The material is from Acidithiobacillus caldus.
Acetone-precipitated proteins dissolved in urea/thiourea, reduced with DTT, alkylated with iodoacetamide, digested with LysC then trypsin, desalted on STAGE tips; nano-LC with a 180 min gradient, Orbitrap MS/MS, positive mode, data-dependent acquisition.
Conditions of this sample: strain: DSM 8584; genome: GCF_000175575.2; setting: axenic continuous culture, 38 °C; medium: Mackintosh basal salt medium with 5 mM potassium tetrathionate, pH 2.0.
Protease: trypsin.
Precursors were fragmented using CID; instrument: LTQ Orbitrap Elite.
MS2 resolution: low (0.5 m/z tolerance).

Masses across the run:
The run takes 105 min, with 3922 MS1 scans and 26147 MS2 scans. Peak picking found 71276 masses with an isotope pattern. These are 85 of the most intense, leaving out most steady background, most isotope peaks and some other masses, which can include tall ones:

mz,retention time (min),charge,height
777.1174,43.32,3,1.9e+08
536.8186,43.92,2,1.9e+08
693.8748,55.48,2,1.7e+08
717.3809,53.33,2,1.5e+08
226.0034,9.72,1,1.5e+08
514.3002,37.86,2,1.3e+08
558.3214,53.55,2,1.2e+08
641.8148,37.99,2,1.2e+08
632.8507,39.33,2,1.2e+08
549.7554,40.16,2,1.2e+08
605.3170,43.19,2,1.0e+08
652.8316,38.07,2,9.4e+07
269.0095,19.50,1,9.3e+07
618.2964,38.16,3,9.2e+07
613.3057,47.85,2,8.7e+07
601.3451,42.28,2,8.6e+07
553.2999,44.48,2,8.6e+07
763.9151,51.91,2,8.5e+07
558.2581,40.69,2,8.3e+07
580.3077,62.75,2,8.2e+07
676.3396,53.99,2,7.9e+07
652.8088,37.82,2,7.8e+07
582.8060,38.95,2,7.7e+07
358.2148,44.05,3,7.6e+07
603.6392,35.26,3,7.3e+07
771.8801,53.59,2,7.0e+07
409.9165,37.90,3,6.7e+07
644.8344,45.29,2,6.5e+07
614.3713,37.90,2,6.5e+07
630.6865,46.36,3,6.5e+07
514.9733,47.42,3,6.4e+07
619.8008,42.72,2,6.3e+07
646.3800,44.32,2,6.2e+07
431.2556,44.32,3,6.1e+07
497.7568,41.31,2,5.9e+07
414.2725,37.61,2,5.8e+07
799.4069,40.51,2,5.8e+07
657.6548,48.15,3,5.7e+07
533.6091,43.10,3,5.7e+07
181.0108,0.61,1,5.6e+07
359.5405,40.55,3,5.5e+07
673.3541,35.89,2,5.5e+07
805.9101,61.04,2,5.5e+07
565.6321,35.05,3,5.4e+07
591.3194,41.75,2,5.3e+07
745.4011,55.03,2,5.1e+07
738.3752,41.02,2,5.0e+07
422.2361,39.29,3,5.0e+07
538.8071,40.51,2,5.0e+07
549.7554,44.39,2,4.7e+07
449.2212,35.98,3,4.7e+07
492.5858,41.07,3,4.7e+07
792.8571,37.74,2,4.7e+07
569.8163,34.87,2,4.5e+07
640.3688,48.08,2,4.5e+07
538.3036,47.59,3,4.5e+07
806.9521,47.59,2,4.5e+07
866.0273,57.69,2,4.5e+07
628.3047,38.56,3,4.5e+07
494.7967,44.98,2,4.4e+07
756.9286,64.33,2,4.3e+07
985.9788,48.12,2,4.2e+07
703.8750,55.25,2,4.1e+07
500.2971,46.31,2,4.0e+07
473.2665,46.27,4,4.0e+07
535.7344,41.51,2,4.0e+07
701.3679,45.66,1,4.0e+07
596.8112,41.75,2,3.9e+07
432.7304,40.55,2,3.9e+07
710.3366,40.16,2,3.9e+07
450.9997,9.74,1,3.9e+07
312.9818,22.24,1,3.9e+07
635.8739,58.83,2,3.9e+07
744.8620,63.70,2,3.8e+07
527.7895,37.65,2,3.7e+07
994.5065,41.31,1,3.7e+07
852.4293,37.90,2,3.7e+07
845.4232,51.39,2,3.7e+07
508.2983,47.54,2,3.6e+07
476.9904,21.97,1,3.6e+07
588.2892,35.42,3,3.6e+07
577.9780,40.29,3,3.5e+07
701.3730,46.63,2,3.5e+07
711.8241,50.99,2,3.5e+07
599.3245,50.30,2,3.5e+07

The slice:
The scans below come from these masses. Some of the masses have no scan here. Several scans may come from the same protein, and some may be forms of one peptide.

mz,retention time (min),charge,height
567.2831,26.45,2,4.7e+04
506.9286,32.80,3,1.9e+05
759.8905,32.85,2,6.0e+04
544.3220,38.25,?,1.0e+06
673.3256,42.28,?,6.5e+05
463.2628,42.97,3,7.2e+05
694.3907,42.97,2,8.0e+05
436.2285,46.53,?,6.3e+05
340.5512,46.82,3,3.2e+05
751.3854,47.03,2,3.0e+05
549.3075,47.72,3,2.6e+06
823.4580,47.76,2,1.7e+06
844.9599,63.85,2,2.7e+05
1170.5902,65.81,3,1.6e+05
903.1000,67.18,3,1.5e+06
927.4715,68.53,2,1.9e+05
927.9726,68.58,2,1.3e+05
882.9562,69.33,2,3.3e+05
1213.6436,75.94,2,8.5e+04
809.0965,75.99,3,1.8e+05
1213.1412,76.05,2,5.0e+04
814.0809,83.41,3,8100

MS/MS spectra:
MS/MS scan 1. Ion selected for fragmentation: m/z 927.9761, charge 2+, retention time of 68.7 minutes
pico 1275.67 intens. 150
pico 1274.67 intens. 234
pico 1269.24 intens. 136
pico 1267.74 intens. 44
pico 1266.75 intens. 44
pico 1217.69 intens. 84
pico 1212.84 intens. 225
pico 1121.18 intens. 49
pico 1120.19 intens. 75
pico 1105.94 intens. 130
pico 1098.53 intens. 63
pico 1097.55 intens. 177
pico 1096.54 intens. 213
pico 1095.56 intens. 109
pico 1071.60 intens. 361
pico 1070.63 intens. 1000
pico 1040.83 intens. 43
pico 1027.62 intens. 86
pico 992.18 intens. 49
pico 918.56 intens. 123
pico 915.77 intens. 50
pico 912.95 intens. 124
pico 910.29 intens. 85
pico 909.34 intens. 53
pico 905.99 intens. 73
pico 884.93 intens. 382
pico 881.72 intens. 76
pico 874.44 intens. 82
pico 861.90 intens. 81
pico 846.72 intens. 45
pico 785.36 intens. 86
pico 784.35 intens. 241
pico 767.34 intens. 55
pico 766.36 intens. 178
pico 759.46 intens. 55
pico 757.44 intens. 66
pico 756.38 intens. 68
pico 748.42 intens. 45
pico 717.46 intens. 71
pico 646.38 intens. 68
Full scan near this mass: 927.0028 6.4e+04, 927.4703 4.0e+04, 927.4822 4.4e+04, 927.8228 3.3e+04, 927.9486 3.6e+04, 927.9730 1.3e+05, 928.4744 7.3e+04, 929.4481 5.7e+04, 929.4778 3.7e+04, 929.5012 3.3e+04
Best match: LSDTYGFPVDLTADIAR with an M+1 precursor
Assignment confidence: probable
Other contenders: none
Source protein: Alanine--tRNA ligase (alaS, A0A1E7YJ44)
Assigned peaks:
y10	1070.63
y10+i	1071.60
b7	784.35
y12	1274.67
b7-18	766.36
y12+i	1275.67
precursor-18(2+)	918.56
b10	1095.56
b7+i	785.36
y11	1217.69
y8	874.44
y16-18(2+)	861.90
y6	646.38
a7	756.38
y7	759.46

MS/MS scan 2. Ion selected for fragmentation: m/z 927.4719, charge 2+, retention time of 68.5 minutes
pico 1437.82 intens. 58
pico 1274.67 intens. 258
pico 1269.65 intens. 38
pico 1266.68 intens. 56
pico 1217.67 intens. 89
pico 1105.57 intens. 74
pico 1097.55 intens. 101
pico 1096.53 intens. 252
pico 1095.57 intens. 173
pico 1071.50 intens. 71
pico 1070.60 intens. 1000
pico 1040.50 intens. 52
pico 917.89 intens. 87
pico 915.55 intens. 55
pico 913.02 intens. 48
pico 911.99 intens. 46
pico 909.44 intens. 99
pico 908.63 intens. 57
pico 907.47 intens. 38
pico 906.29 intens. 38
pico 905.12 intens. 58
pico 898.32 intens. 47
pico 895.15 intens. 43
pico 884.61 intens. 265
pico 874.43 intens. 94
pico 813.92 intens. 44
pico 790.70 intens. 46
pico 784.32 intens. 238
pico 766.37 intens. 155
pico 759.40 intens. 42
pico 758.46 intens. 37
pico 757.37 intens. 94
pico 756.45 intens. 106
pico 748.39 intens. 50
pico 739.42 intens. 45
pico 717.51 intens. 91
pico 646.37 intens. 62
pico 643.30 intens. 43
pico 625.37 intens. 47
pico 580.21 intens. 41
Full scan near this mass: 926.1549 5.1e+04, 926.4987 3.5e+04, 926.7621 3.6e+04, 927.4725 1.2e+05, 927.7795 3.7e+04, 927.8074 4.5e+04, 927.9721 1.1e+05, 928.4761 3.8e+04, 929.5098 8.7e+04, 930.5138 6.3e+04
Best match: LSDTYGFPVDLTADIAR
Assignment confidence: probable
Other contenders: none
Source protein: Alanine--tRNA ligase (alaS, A0A1E7YJ44)
Assigned peaks:
y10	1070.60
y12	1274.67
b7	784.32
b10	1095.57
b7-18	766.37
a7	756.45
y8	874.43
y11	1217.67
y10+i	1071.50
y6	646.37
y13	1437.82
y7	759.40
b5	580.21

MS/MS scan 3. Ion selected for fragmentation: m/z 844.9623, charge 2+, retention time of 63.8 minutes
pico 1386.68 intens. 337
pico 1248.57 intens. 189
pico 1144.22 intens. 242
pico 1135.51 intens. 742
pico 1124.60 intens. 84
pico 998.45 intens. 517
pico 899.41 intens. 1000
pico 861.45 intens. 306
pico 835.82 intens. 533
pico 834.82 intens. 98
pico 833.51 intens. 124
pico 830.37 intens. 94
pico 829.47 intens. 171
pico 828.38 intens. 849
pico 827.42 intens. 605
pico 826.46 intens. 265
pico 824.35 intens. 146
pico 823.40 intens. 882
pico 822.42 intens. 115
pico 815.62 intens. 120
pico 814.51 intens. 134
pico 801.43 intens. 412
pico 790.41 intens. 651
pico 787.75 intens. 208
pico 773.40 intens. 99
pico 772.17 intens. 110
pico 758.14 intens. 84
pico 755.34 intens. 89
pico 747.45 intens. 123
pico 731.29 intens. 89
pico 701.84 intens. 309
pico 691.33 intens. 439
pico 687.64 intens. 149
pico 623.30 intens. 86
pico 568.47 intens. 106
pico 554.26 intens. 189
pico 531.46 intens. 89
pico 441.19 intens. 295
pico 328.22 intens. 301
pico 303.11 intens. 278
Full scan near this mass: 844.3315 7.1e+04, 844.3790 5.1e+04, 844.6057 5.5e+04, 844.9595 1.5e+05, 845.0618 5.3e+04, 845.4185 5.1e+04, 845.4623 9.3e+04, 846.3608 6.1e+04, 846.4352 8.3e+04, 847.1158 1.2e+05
Best match: [Carbamyl]-AAAALLHVAPAELDQR
Assignment confidence: probable
Other contenders: none
Source protein: Alanine--tRNA ligase (alaS, A0A1E7YJ44)
Assigned peaks:
y8	899.41
y7	828.38
y10	1135.51
b8	790.41
precursor-18(2+)	835.82
y9	998.45
b7	691.33
b14	1386.68
b9	861.45
b4	328.22
b5	441.19
y2	303.11
y15(2+)	787.75
b6	554.26
y11	1248.57
y7+i	829.47
y10(2+)	568.47
y6	731.29
b15(2+)	758.14

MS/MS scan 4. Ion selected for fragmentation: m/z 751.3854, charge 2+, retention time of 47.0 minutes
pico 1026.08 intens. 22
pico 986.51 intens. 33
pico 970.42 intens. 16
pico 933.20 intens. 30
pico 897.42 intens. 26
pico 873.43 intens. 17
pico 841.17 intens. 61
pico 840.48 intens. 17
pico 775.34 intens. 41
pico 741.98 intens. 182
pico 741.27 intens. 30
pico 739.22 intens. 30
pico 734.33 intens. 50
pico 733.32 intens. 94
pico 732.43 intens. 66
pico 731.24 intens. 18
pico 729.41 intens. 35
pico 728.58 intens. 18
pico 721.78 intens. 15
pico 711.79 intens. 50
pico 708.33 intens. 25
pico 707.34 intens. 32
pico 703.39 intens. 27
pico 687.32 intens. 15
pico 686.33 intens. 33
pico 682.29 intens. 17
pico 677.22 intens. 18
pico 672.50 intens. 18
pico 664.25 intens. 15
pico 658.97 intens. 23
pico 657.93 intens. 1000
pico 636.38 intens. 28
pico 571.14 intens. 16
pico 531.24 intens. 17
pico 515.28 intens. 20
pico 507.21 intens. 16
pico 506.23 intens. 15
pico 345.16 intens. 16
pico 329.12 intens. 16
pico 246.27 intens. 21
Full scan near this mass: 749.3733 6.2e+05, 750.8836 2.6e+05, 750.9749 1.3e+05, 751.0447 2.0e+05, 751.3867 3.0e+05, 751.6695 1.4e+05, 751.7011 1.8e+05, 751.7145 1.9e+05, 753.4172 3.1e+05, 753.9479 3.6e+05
Best match: not identified

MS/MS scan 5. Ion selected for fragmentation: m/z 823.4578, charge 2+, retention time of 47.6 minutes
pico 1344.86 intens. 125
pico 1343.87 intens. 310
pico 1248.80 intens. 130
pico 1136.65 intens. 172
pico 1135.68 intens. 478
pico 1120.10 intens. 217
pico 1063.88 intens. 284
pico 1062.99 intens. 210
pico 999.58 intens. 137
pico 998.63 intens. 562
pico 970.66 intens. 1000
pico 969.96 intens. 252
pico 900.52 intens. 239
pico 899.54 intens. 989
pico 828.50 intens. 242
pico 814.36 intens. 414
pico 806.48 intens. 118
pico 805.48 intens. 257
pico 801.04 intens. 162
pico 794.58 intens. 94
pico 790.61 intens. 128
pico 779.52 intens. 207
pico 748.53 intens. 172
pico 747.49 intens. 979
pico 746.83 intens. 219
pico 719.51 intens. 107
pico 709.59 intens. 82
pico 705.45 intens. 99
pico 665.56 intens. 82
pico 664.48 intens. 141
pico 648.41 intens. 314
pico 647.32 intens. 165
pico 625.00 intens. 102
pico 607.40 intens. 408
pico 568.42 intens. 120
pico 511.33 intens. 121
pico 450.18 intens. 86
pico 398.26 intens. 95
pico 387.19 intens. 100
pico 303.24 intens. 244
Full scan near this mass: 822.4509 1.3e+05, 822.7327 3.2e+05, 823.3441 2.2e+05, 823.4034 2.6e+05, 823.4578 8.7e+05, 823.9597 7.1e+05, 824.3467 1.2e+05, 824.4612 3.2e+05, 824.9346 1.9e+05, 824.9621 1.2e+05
Compared with scan 3, this peptide measures about 43.01 Da lighter. The peaks in common include scan 3's y2, y7, y8, y9, y10, y10(2+) and y11. Shifted by that mass: that scan's b5 to 398.26, b6 to 511.33, b7 to 648.41, b8 to 747.49, b14 to 1343.87.
Best match: AAAALLHVAPAELDQR
Assignment confidence: probable
Other contenders: none
Source protein: Alanine--tRNA ligase (alaS, A0A1E7YJ44)
Assigned peaks:
y8	899.54
b8	747.49
y9	998.63
y10	1135.68
precursor-18(2+)	814.36
b7	648.41
b14	1343.87
y2	303.24
y7	828.50
y8+i	900.52
y10+i	1136.65
b8+i	748.53
y9+i	999.58
y11	1248.80
a9	790.61
b14+i	1344.86
b6	511.33
y10(2+)	568.42
a8	719.51
y11(2+)	625.00
b5	398.26

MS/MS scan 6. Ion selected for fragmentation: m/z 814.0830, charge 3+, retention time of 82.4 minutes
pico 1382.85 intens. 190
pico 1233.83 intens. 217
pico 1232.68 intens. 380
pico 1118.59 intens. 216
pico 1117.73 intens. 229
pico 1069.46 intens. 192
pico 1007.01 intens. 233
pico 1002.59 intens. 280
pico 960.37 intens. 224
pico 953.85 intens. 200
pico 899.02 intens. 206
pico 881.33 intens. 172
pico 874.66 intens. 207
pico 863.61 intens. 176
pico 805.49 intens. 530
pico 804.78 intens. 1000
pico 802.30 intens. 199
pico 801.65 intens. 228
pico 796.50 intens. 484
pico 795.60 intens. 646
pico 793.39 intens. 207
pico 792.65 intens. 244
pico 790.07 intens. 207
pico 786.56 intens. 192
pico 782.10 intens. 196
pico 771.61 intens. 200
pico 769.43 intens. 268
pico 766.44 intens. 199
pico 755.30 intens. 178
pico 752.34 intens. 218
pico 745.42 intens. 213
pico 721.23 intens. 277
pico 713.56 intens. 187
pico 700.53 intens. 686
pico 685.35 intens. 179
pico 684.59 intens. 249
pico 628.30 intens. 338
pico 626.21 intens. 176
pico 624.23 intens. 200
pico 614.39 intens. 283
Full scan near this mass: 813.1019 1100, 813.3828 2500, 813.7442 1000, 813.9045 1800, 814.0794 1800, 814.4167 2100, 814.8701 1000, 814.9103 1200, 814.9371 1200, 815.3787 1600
Best match: no reliable match

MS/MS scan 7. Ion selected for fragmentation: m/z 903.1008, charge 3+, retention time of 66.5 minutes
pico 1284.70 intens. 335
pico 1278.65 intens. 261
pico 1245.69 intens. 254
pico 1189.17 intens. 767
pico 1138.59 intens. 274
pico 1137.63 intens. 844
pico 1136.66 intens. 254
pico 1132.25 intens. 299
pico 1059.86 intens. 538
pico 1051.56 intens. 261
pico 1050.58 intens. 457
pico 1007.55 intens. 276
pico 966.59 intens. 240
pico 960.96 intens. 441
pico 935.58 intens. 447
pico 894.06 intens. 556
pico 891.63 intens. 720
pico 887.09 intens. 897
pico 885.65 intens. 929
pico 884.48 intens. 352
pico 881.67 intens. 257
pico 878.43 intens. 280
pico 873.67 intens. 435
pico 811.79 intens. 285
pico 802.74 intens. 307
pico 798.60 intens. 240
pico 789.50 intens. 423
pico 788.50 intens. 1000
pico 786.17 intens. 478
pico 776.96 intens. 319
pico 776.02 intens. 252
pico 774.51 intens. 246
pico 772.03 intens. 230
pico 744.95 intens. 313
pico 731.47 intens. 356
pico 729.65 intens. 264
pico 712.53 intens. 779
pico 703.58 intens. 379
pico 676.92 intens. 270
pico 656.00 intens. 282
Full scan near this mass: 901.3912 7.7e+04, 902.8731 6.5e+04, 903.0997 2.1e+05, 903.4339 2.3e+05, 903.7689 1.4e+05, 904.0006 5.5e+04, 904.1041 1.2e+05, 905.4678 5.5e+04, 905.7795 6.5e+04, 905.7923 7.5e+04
Best match: no confident match

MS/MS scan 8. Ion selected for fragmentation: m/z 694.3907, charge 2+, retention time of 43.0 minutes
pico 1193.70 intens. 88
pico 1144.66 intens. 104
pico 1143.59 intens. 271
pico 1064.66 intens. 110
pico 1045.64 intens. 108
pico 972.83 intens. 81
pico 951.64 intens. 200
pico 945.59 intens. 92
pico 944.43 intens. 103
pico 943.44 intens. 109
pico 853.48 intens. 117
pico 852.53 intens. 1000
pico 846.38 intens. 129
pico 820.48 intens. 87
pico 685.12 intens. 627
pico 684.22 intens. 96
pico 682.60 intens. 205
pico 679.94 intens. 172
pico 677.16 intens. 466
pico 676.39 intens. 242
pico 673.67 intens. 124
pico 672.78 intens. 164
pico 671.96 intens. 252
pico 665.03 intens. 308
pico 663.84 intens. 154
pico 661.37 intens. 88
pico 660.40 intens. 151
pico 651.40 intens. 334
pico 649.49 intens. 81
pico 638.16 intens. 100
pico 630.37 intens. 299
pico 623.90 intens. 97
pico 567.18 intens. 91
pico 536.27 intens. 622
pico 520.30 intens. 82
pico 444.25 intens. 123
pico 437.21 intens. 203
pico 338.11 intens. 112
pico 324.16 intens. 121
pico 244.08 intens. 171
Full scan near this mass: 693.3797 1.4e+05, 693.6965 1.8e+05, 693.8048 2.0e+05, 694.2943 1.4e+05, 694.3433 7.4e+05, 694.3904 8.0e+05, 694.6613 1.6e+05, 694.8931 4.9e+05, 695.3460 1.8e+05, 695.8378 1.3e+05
Best match: GHEIVPSSPLVPR
Assignment confidence: probable
Other contenders: none
Source protein: Alanine--tRNA ligase (alaS, A0A1E7YJ44)
Assigned peaks:
y8	852.53
precursor-18(2+)	685.12
b5	536.27
y6-17	651.40
b4	437.21
y9	951.64
b3	324.16
y8+i	853.48
y10	1064.66
y11	1193.70

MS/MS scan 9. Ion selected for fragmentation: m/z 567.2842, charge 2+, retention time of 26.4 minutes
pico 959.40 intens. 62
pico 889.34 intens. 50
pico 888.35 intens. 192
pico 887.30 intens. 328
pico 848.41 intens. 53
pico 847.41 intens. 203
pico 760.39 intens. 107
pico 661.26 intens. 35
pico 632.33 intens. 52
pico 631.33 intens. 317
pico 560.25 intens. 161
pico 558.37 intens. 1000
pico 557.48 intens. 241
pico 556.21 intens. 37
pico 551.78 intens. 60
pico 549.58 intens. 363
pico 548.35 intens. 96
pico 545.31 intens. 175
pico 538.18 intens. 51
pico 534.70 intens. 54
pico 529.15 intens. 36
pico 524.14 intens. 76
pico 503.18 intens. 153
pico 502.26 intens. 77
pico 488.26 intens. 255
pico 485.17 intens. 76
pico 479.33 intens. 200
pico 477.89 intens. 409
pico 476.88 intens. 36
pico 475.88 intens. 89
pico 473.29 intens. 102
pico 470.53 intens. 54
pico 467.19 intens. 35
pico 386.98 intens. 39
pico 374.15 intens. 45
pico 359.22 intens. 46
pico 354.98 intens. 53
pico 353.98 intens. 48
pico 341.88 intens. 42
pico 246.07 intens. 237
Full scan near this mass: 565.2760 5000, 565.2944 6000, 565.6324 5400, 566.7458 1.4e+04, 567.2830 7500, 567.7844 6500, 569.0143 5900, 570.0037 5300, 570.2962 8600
Best match: SAQSEASNLAR
Assignment confidence: confident
Other contenders: none
Source protein: Uncharacterized protein (BAE27_09780, A0A1E7YLT4)
Assigned peaks:
precursor-18(2+)	558.37
y6	631.33
y9(2+)	488.26
y2	246.07
y8	847.41
y9-18(2+)	479.33
y5	560.25
b5	503.18
y7	760.39
y4	473.29
b5-18	485.17
b10	959.40
y8+i	848.41
y6+i	632.33
y3	359.22
b4	374.15
b6-18	556.21
b7	661.26

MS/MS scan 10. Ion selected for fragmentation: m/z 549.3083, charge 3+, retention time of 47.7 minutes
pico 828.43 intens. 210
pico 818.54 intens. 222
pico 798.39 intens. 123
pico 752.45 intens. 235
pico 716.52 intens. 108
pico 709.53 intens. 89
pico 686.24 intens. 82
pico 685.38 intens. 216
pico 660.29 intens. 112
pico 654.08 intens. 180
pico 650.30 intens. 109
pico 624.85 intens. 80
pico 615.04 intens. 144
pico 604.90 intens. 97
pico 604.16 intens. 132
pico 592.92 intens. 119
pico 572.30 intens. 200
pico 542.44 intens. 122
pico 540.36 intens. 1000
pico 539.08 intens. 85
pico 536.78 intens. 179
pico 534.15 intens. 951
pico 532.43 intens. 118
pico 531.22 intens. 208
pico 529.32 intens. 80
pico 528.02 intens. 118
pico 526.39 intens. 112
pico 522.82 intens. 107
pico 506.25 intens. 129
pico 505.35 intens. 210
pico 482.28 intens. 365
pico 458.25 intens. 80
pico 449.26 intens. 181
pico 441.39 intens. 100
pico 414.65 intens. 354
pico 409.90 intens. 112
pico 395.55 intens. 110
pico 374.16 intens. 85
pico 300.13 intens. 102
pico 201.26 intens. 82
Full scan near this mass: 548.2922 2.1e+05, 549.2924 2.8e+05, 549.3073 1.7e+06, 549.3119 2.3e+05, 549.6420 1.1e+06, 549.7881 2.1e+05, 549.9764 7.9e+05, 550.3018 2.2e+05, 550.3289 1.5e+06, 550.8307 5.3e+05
Best match: AAAALLHVAPAELDQR
Assignment confidence: confident
Other contenders: none
Source protein: Alanine--tRNA ligase (alaS, A0A1E7YJ44)
Assigned peaks:
y7(2+)	414.65
y14(2+)	752.45
b9	818.54
y7	828.43
y4	531.22
b13(2+)	615.04
y5	660.29
b9(2+)	409.90
b8(2+)	374.16
y11(2+)	624.85
b10(2+)	458.25

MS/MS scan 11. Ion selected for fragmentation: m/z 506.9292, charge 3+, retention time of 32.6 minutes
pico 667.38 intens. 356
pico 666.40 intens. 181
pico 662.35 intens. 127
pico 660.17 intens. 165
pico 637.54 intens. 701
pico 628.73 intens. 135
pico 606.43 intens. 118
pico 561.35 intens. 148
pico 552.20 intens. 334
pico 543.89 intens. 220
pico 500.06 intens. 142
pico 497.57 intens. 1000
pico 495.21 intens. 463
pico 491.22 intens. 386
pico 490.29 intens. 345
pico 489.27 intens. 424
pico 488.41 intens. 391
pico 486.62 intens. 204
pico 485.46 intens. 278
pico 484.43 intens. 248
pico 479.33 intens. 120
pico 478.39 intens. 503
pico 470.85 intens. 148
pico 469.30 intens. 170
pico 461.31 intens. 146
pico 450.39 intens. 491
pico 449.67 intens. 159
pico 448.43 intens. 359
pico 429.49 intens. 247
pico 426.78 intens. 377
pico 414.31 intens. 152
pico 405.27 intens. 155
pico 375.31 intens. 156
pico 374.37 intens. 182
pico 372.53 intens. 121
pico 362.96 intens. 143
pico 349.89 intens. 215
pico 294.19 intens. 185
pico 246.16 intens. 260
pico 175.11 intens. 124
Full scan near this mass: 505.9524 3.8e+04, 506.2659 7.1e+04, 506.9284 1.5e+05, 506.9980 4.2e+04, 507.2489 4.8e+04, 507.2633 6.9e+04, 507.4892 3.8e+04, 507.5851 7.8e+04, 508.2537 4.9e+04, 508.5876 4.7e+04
Best match: LGHIVHAEVDSDAR
Assignment confidence: confident
Other contenders: none
Source protein: Alanine--tRNA ligase (alaS, A0A1E7YJ44)
Assigned peaks:
b12(2+)	637.54
y12(3+)	450.39
y4	448.43
y2	246.16
b8(2+)	429.49
y6	662.35
y1	175.11
y11(2+)	606.43

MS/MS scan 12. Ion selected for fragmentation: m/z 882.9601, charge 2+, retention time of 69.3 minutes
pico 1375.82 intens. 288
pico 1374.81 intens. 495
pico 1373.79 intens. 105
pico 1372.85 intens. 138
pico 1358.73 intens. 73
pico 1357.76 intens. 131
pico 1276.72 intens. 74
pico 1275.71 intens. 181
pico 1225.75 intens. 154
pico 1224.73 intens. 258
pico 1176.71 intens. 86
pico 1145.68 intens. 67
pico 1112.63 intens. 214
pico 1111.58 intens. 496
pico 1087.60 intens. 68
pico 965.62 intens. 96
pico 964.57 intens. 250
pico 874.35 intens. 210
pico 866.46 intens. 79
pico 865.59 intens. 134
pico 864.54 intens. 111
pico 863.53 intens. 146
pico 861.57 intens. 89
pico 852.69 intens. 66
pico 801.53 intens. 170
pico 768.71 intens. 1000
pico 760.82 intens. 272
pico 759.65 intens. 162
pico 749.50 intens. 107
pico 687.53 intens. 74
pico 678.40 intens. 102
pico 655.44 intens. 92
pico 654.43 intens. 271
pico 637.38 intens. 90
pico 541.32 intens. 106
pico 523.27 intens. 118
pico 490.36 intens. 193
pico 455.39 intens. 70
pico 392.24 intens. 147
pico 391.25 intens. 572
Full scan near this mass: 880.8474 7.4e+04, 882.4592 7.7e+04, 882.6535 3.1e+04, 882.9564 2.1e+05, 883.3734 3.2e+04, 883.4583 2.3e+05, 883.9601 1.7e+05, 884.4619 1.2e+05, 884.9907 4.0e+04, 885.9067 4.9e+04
Best match: NDPTLLFTNAGMVPFK
Assignment confidence: confident
Other contenders: none
Source protein: Alanine--tRNA ligase (alaS, A0A1E7YJ44)
Assigned peaks:
y14(2+)	768.71
y3	391.25
y10	1111.58
b13	1374.81
b13+i	1375.82
b6	654.43
y11	1224.73
y9	964.57
y10+i	1112.63
precursor-18(2+)	874.35
y4	490.36
b12	1275.71
b7	801.53
y14-18(2+)	759.65
y11+i	1225.75
y3+i	392.24
y8	863.53
b13-17	1357.76
b5-18	523.27
y7	749.50
b5	541.32
y6	678.40
y9+i	965.62
b6+i	655.44
b6-17	637.38
b12+i	1276.72
b13-17+i	1358.73
b10	1087.60

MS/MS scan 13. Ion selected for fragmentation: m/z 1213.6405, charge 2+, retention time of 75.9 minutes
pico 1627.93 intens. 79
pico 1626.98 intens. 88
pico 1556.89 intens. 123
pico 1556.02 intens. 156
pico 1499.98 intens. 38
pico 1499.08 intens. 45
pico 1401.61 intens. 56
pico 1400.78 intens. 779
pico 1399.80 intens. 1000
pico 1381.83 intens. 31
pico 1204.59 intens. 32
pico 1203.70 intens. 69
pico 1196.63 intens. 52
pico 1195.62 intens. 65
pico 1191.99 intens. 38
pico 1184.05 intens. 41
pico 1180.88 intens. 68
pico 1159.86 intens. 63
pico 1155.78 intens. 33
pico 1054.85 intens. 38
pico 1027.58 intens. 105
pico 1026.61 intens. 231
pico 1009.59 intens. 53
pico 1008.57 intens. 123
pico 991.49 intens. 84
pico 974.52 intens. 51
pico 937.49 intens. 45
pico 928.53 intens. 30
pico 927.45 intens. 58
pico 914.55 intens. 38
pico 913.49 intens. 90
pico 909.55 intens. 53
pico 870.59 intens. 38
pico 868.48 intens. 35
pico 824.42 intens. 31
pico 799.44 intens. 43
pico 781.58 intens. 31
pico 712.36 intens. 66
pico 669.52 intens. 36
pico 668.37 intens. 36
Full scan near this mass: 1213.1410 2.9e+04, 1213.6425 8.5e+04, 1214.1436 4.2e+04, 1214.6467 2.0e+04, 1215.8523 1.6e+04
Best match: LASAVEDIAGVPVLVQQIDGMDGK with an M+1 precursor
Assignment confidence: probable
Other contenders: none
Source protein: Alanine--tRNA ligase (alaS, A0A1E7YJ44)
Assigned peaks:
y13	1399.80
y13+i	1400.78
b11	1026.61
y15	1556.02
b11-18	1008.57
y15+i	1556.89
b11+i	1027.58
y16	1626.98
y9	991.49
y16+i	1627.93
y11	1203.70
b10	927.45
b10-18	909.55
y9-17	974.52
b8	799.44
b7-18	668.37
y11+i	1204.59
y13-18	1381.83
b8-18	781.58
b10+i	928.53

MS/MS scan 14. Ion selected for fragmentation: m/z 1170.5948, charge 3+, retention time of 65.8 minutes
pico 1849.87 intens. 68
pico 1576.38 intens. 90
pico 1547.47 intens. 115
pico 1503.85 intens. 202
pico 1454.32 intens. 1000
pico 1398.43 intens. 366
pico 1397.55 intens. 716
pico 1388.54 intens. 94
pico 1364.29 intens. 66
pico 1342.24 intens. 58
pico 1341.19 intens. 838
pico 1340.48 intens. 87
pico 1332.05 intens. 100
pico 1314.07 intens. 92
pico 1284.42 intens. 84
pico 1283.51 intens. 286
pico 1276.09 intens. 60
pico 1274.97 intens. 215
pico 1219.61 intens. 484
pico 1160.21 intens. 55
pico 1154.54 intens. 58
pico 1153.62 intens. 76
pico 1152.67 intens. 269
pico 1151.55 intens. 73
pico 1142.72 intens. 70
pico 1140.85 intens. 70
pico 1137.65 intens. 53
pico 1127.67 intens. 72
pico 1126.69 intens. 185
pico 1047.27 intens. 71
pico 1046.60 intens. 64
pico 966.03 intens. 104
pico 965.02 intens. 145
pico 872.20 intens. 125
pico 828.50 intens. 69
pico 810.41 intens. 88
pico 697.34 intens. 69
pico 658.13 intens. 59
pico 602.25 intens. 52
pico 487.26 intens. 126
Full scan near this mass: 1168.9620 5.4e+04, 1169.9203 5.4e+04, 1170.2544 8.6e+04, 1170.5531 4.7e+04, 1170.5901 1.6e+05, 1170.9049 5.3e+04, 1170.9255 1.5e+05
Best match: AGETGSVILDQTPFYGESGGQ[Deamidated]VGDRGLLTDAAGLR with an M+1 precursor
Assignment confidence: likely
Other contenders: AGETGSVILDQ[Deamidated]TPFYGESGGQVGDRGLLTDAAGLR with an M+1 precursor (unlikely)
Source protein: Alanine--tRNA ligase (alaS, A0A1E7YJ44)
Assigned peaks for the leading candidate:
y28(2+) or b29(2+)	1454.32
y26(2+)	1341.19
y27(2+)	1397.55
y24(2+)	1219.61
y25(2+)	1283.51
y25-18(2+) or y25-17(2+)	1274.97
y29(2+)	1503.85
b23(2+)	1126.69
y5	487.26
y18(2+)	872.20
y30(2+) or b31(2+)	1547.47
y26-18(2+)	1332.05
y27-18(2+) or a14	1388.54
b9-18	810.41
y21(2+)	1047.27
y11	1142.72
b8-18	697.34
b9	828.50
y13(2+)	658.13
y23-18(2+)	1160.21

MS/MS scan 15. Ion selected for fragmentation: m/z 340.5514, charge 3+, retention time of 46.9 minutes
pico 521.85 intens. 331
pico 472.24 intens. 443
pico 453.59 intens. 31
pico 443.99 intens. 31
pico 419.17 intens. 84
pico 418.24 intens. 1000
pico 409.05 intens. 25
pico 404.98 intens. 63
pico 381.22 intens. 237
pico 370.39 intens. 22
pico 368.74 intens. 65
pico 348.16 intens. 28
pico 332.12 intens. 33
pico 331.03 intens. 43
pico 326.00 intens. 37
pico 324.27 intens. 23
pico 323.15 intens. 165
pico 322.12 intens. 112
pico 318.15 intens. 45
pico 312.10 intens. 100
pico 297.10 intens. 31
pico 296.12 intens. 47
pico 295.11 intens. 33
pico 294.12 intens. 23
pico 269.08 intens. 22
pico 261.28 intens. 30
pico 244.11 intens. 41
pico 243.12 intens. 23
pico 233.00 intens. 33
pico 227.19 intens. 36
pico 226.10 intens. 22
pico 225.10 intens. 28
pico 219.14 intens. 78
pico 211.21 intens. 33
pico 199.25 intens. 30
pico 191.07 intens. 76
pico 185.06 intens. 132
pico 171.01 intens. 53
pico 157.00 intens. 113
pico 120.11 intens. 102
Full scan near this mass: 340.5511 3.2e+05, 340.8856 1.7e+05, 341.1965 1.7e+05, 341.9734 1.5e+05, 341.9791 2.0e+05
Best match: AIVTLPHLR
Assignment confidence: probable
Other contenders: none
Source protein: Pyridoxal phosphate homeostasis protein (BAE27_15850, A0A1E7YIG8)
Assigned peaks:
y7(2+)	418.24
b2	185.06
a2 or y1-18	157.00
y6(2+)	368.74

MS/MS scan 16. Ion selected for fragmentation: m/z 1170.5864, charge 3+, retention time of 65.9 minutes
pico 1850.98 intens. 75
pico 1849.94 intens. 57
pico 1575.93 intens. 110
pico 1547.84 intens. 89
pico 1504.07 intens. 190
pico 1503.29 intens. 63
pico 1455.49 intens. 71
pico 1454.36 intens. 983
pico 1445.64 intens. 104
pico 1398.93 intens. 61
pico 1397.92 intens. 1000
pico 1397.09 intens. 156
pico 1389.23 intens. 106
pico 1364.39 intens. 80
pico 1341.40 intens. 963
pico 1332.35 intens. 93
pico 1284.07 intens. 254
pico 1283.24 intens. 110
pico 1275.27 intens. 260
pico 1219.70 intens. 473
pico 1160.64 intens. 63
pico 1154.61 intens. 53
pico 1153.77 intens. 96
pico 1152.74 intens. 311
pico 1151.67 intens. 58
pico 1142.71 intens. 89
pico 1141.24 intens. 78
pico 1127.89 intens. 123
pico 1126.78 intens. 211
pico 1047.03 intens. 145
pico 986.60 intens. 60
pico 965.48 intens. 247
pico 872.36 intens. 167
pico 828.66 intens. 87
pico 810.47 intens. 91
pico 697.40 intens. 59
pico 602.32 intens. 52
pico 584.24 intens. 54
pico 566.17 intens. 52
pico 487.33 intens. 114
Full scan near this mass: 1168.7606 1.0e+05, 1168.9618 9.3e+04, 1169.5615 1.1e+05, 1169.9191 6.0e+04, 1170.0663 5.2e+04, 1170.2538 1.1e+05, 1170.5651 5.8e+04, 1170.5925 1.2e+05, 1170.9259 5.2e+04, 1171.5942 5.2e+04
Best match: AGETGSVILDQTPFYGESGGQ[Deamidated]VGDRGLLTDAAGLR with an M+1 precursor
Assignment confidence: probable
Other contenders: none
Source protein: Alanine--tRNA ligase (alaS, A0A1E7YJ44)
Assigned peaks:
y27(2+)	1397.92
y28(2+) or b29(2+)	1454.36
y26(2+)	1341.40
y24(2+)	1219.70
y25(2+)	1284.07
y20(2+)	965.48
b23(2+)	1126.78
y29(2+)	1504.07
y18(2+)	872.36
y21(2+)	1047.03
y5	487.33
y31(2+)	1575.93
y26-18(2+)	1332.35
b9-18	810.47
y11	1142.71
b9	828.66
y10	986.60
b8-18	697.40

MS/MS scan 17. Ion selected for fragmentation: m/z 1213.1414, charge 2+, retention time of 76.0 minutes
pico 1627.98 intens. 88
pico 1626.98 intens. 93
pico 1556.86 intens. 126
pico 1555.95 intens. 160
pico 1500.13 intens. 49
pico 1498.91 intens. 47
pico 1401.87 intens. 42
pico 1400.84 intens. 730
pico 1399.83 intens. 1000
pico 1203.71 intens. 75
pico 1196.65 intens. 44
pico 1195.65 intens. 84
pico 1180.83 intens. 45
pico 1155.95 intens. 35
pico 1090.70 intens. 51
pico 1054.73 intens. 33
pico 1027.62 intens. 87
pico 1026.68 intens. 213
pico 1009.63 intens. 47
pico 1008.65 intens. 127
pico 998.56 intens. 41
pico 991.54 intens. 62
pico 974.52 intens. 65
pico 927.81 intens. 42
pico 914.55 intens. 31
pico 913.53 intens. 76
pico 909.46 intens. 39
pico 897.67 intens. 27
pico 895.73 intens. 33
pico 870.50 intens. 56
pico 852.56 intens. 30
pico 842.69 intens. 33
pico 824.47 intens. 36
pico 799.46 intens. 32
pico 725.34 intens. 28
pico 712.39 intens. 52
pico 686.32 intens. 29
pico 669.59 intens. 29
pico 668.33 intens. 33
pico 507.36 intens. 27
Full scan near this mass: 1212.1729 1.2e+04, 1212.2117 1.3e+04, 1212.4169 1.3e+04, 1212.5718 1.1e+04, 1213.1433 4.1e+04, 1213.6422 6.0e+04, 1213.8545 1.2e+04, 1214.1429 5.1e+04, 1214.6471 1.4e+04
Best match: LASAVEDIAGVPVLVQQIDGMDGK
Assignment confidence: probable
Other contenders: none
Source protein: Alanine--tRNA ligase (alaS, A0A1E7YJ44)
Assigned peaks:
y13	1399.83
y13+i	1400.84
b11	1026.68
y15	1555.95
b11-18	1008.65
y15+i	1556.86
y16	1626.98
y16+i	1627.98
b11+i	1027.62
y11	1203.71
y9-17	974.52
y9	991.54
y10	1090.70
y14	1498.91
b10-18	909.46
b7-18	668.33
a9	842.69
b8	799.46
b9-18	852.56
b7	686.32
y5	507.36

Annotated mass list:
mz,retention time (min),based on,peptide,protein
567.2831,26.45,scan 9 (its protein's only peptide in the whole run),SAQSEASNLAR,Uncharacterized protein (A0A1E7YLT4) (rests on one peptide)
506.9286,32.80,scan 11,LGHIVHAEVDSDAR,alaS
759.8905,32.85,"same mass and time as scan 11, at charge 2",LGHIVHAEVDSDAR,alaS
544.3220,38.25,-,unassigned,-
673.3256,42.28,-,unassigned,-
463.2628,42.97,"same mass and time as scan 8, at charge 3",GHEIVPSSPLVPR,alaS
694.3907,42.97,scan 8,GHEIVPSSPLVPR,alaS
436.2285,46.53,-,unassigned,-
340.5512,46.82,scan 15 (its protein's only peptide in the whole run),AIVTLPHLR,Pyridoxal phosphate homeostasis protein (A0A1E7YIG8) (rests on one peptide)
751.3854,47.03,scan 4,unassigned,-
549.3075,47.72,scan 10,AAAALLHVAPAELDQR,alaS
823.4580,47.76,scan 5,AAAALLHVAPAELDQR,alaS
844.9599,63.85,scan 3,[Carbamyl]-AAAALLHVAPAELDQR,alaS
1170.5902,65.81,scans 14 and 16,AGETGSVILDQTPFYGESGGQ[Deamidated]VGDRGLLTDAAGLR with an M+1 precursor,alaS
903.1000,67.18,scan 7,unassigned,-
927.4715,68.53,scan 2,LSDTYGFPVDLTADIAR,alaS
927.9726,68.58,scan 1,LSDTYGFPVDLTADIAR with an M+1 precursor,alaS
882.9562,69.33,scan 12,NDPTLLFTNAGMVPFK,alaS
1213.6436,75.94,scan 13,LASAVEDIAGVPVLVQQIDGMDGK with an M+1 precursor,alaS
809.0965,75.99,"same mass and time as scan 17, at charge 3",LASAVEDIAGVPVLVQQIDGMDGK,alaS
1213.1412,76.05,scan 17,LASAVEDIAGVPVLVQQIDGMDGK,alaS
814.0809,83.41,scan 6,unassigned,-

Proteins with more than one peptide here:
- Scans 1, 2, 3, 5, 8, 10, 11, 12, 13, 14, 16 and 17: 7 peptides of Alanine--tRNA ligase (alaS, A0A1E7YJ44). These scans cover residues 18-46, 392-408, 485-519, 546-559, 718-733 and 763-786 of its 880 residues.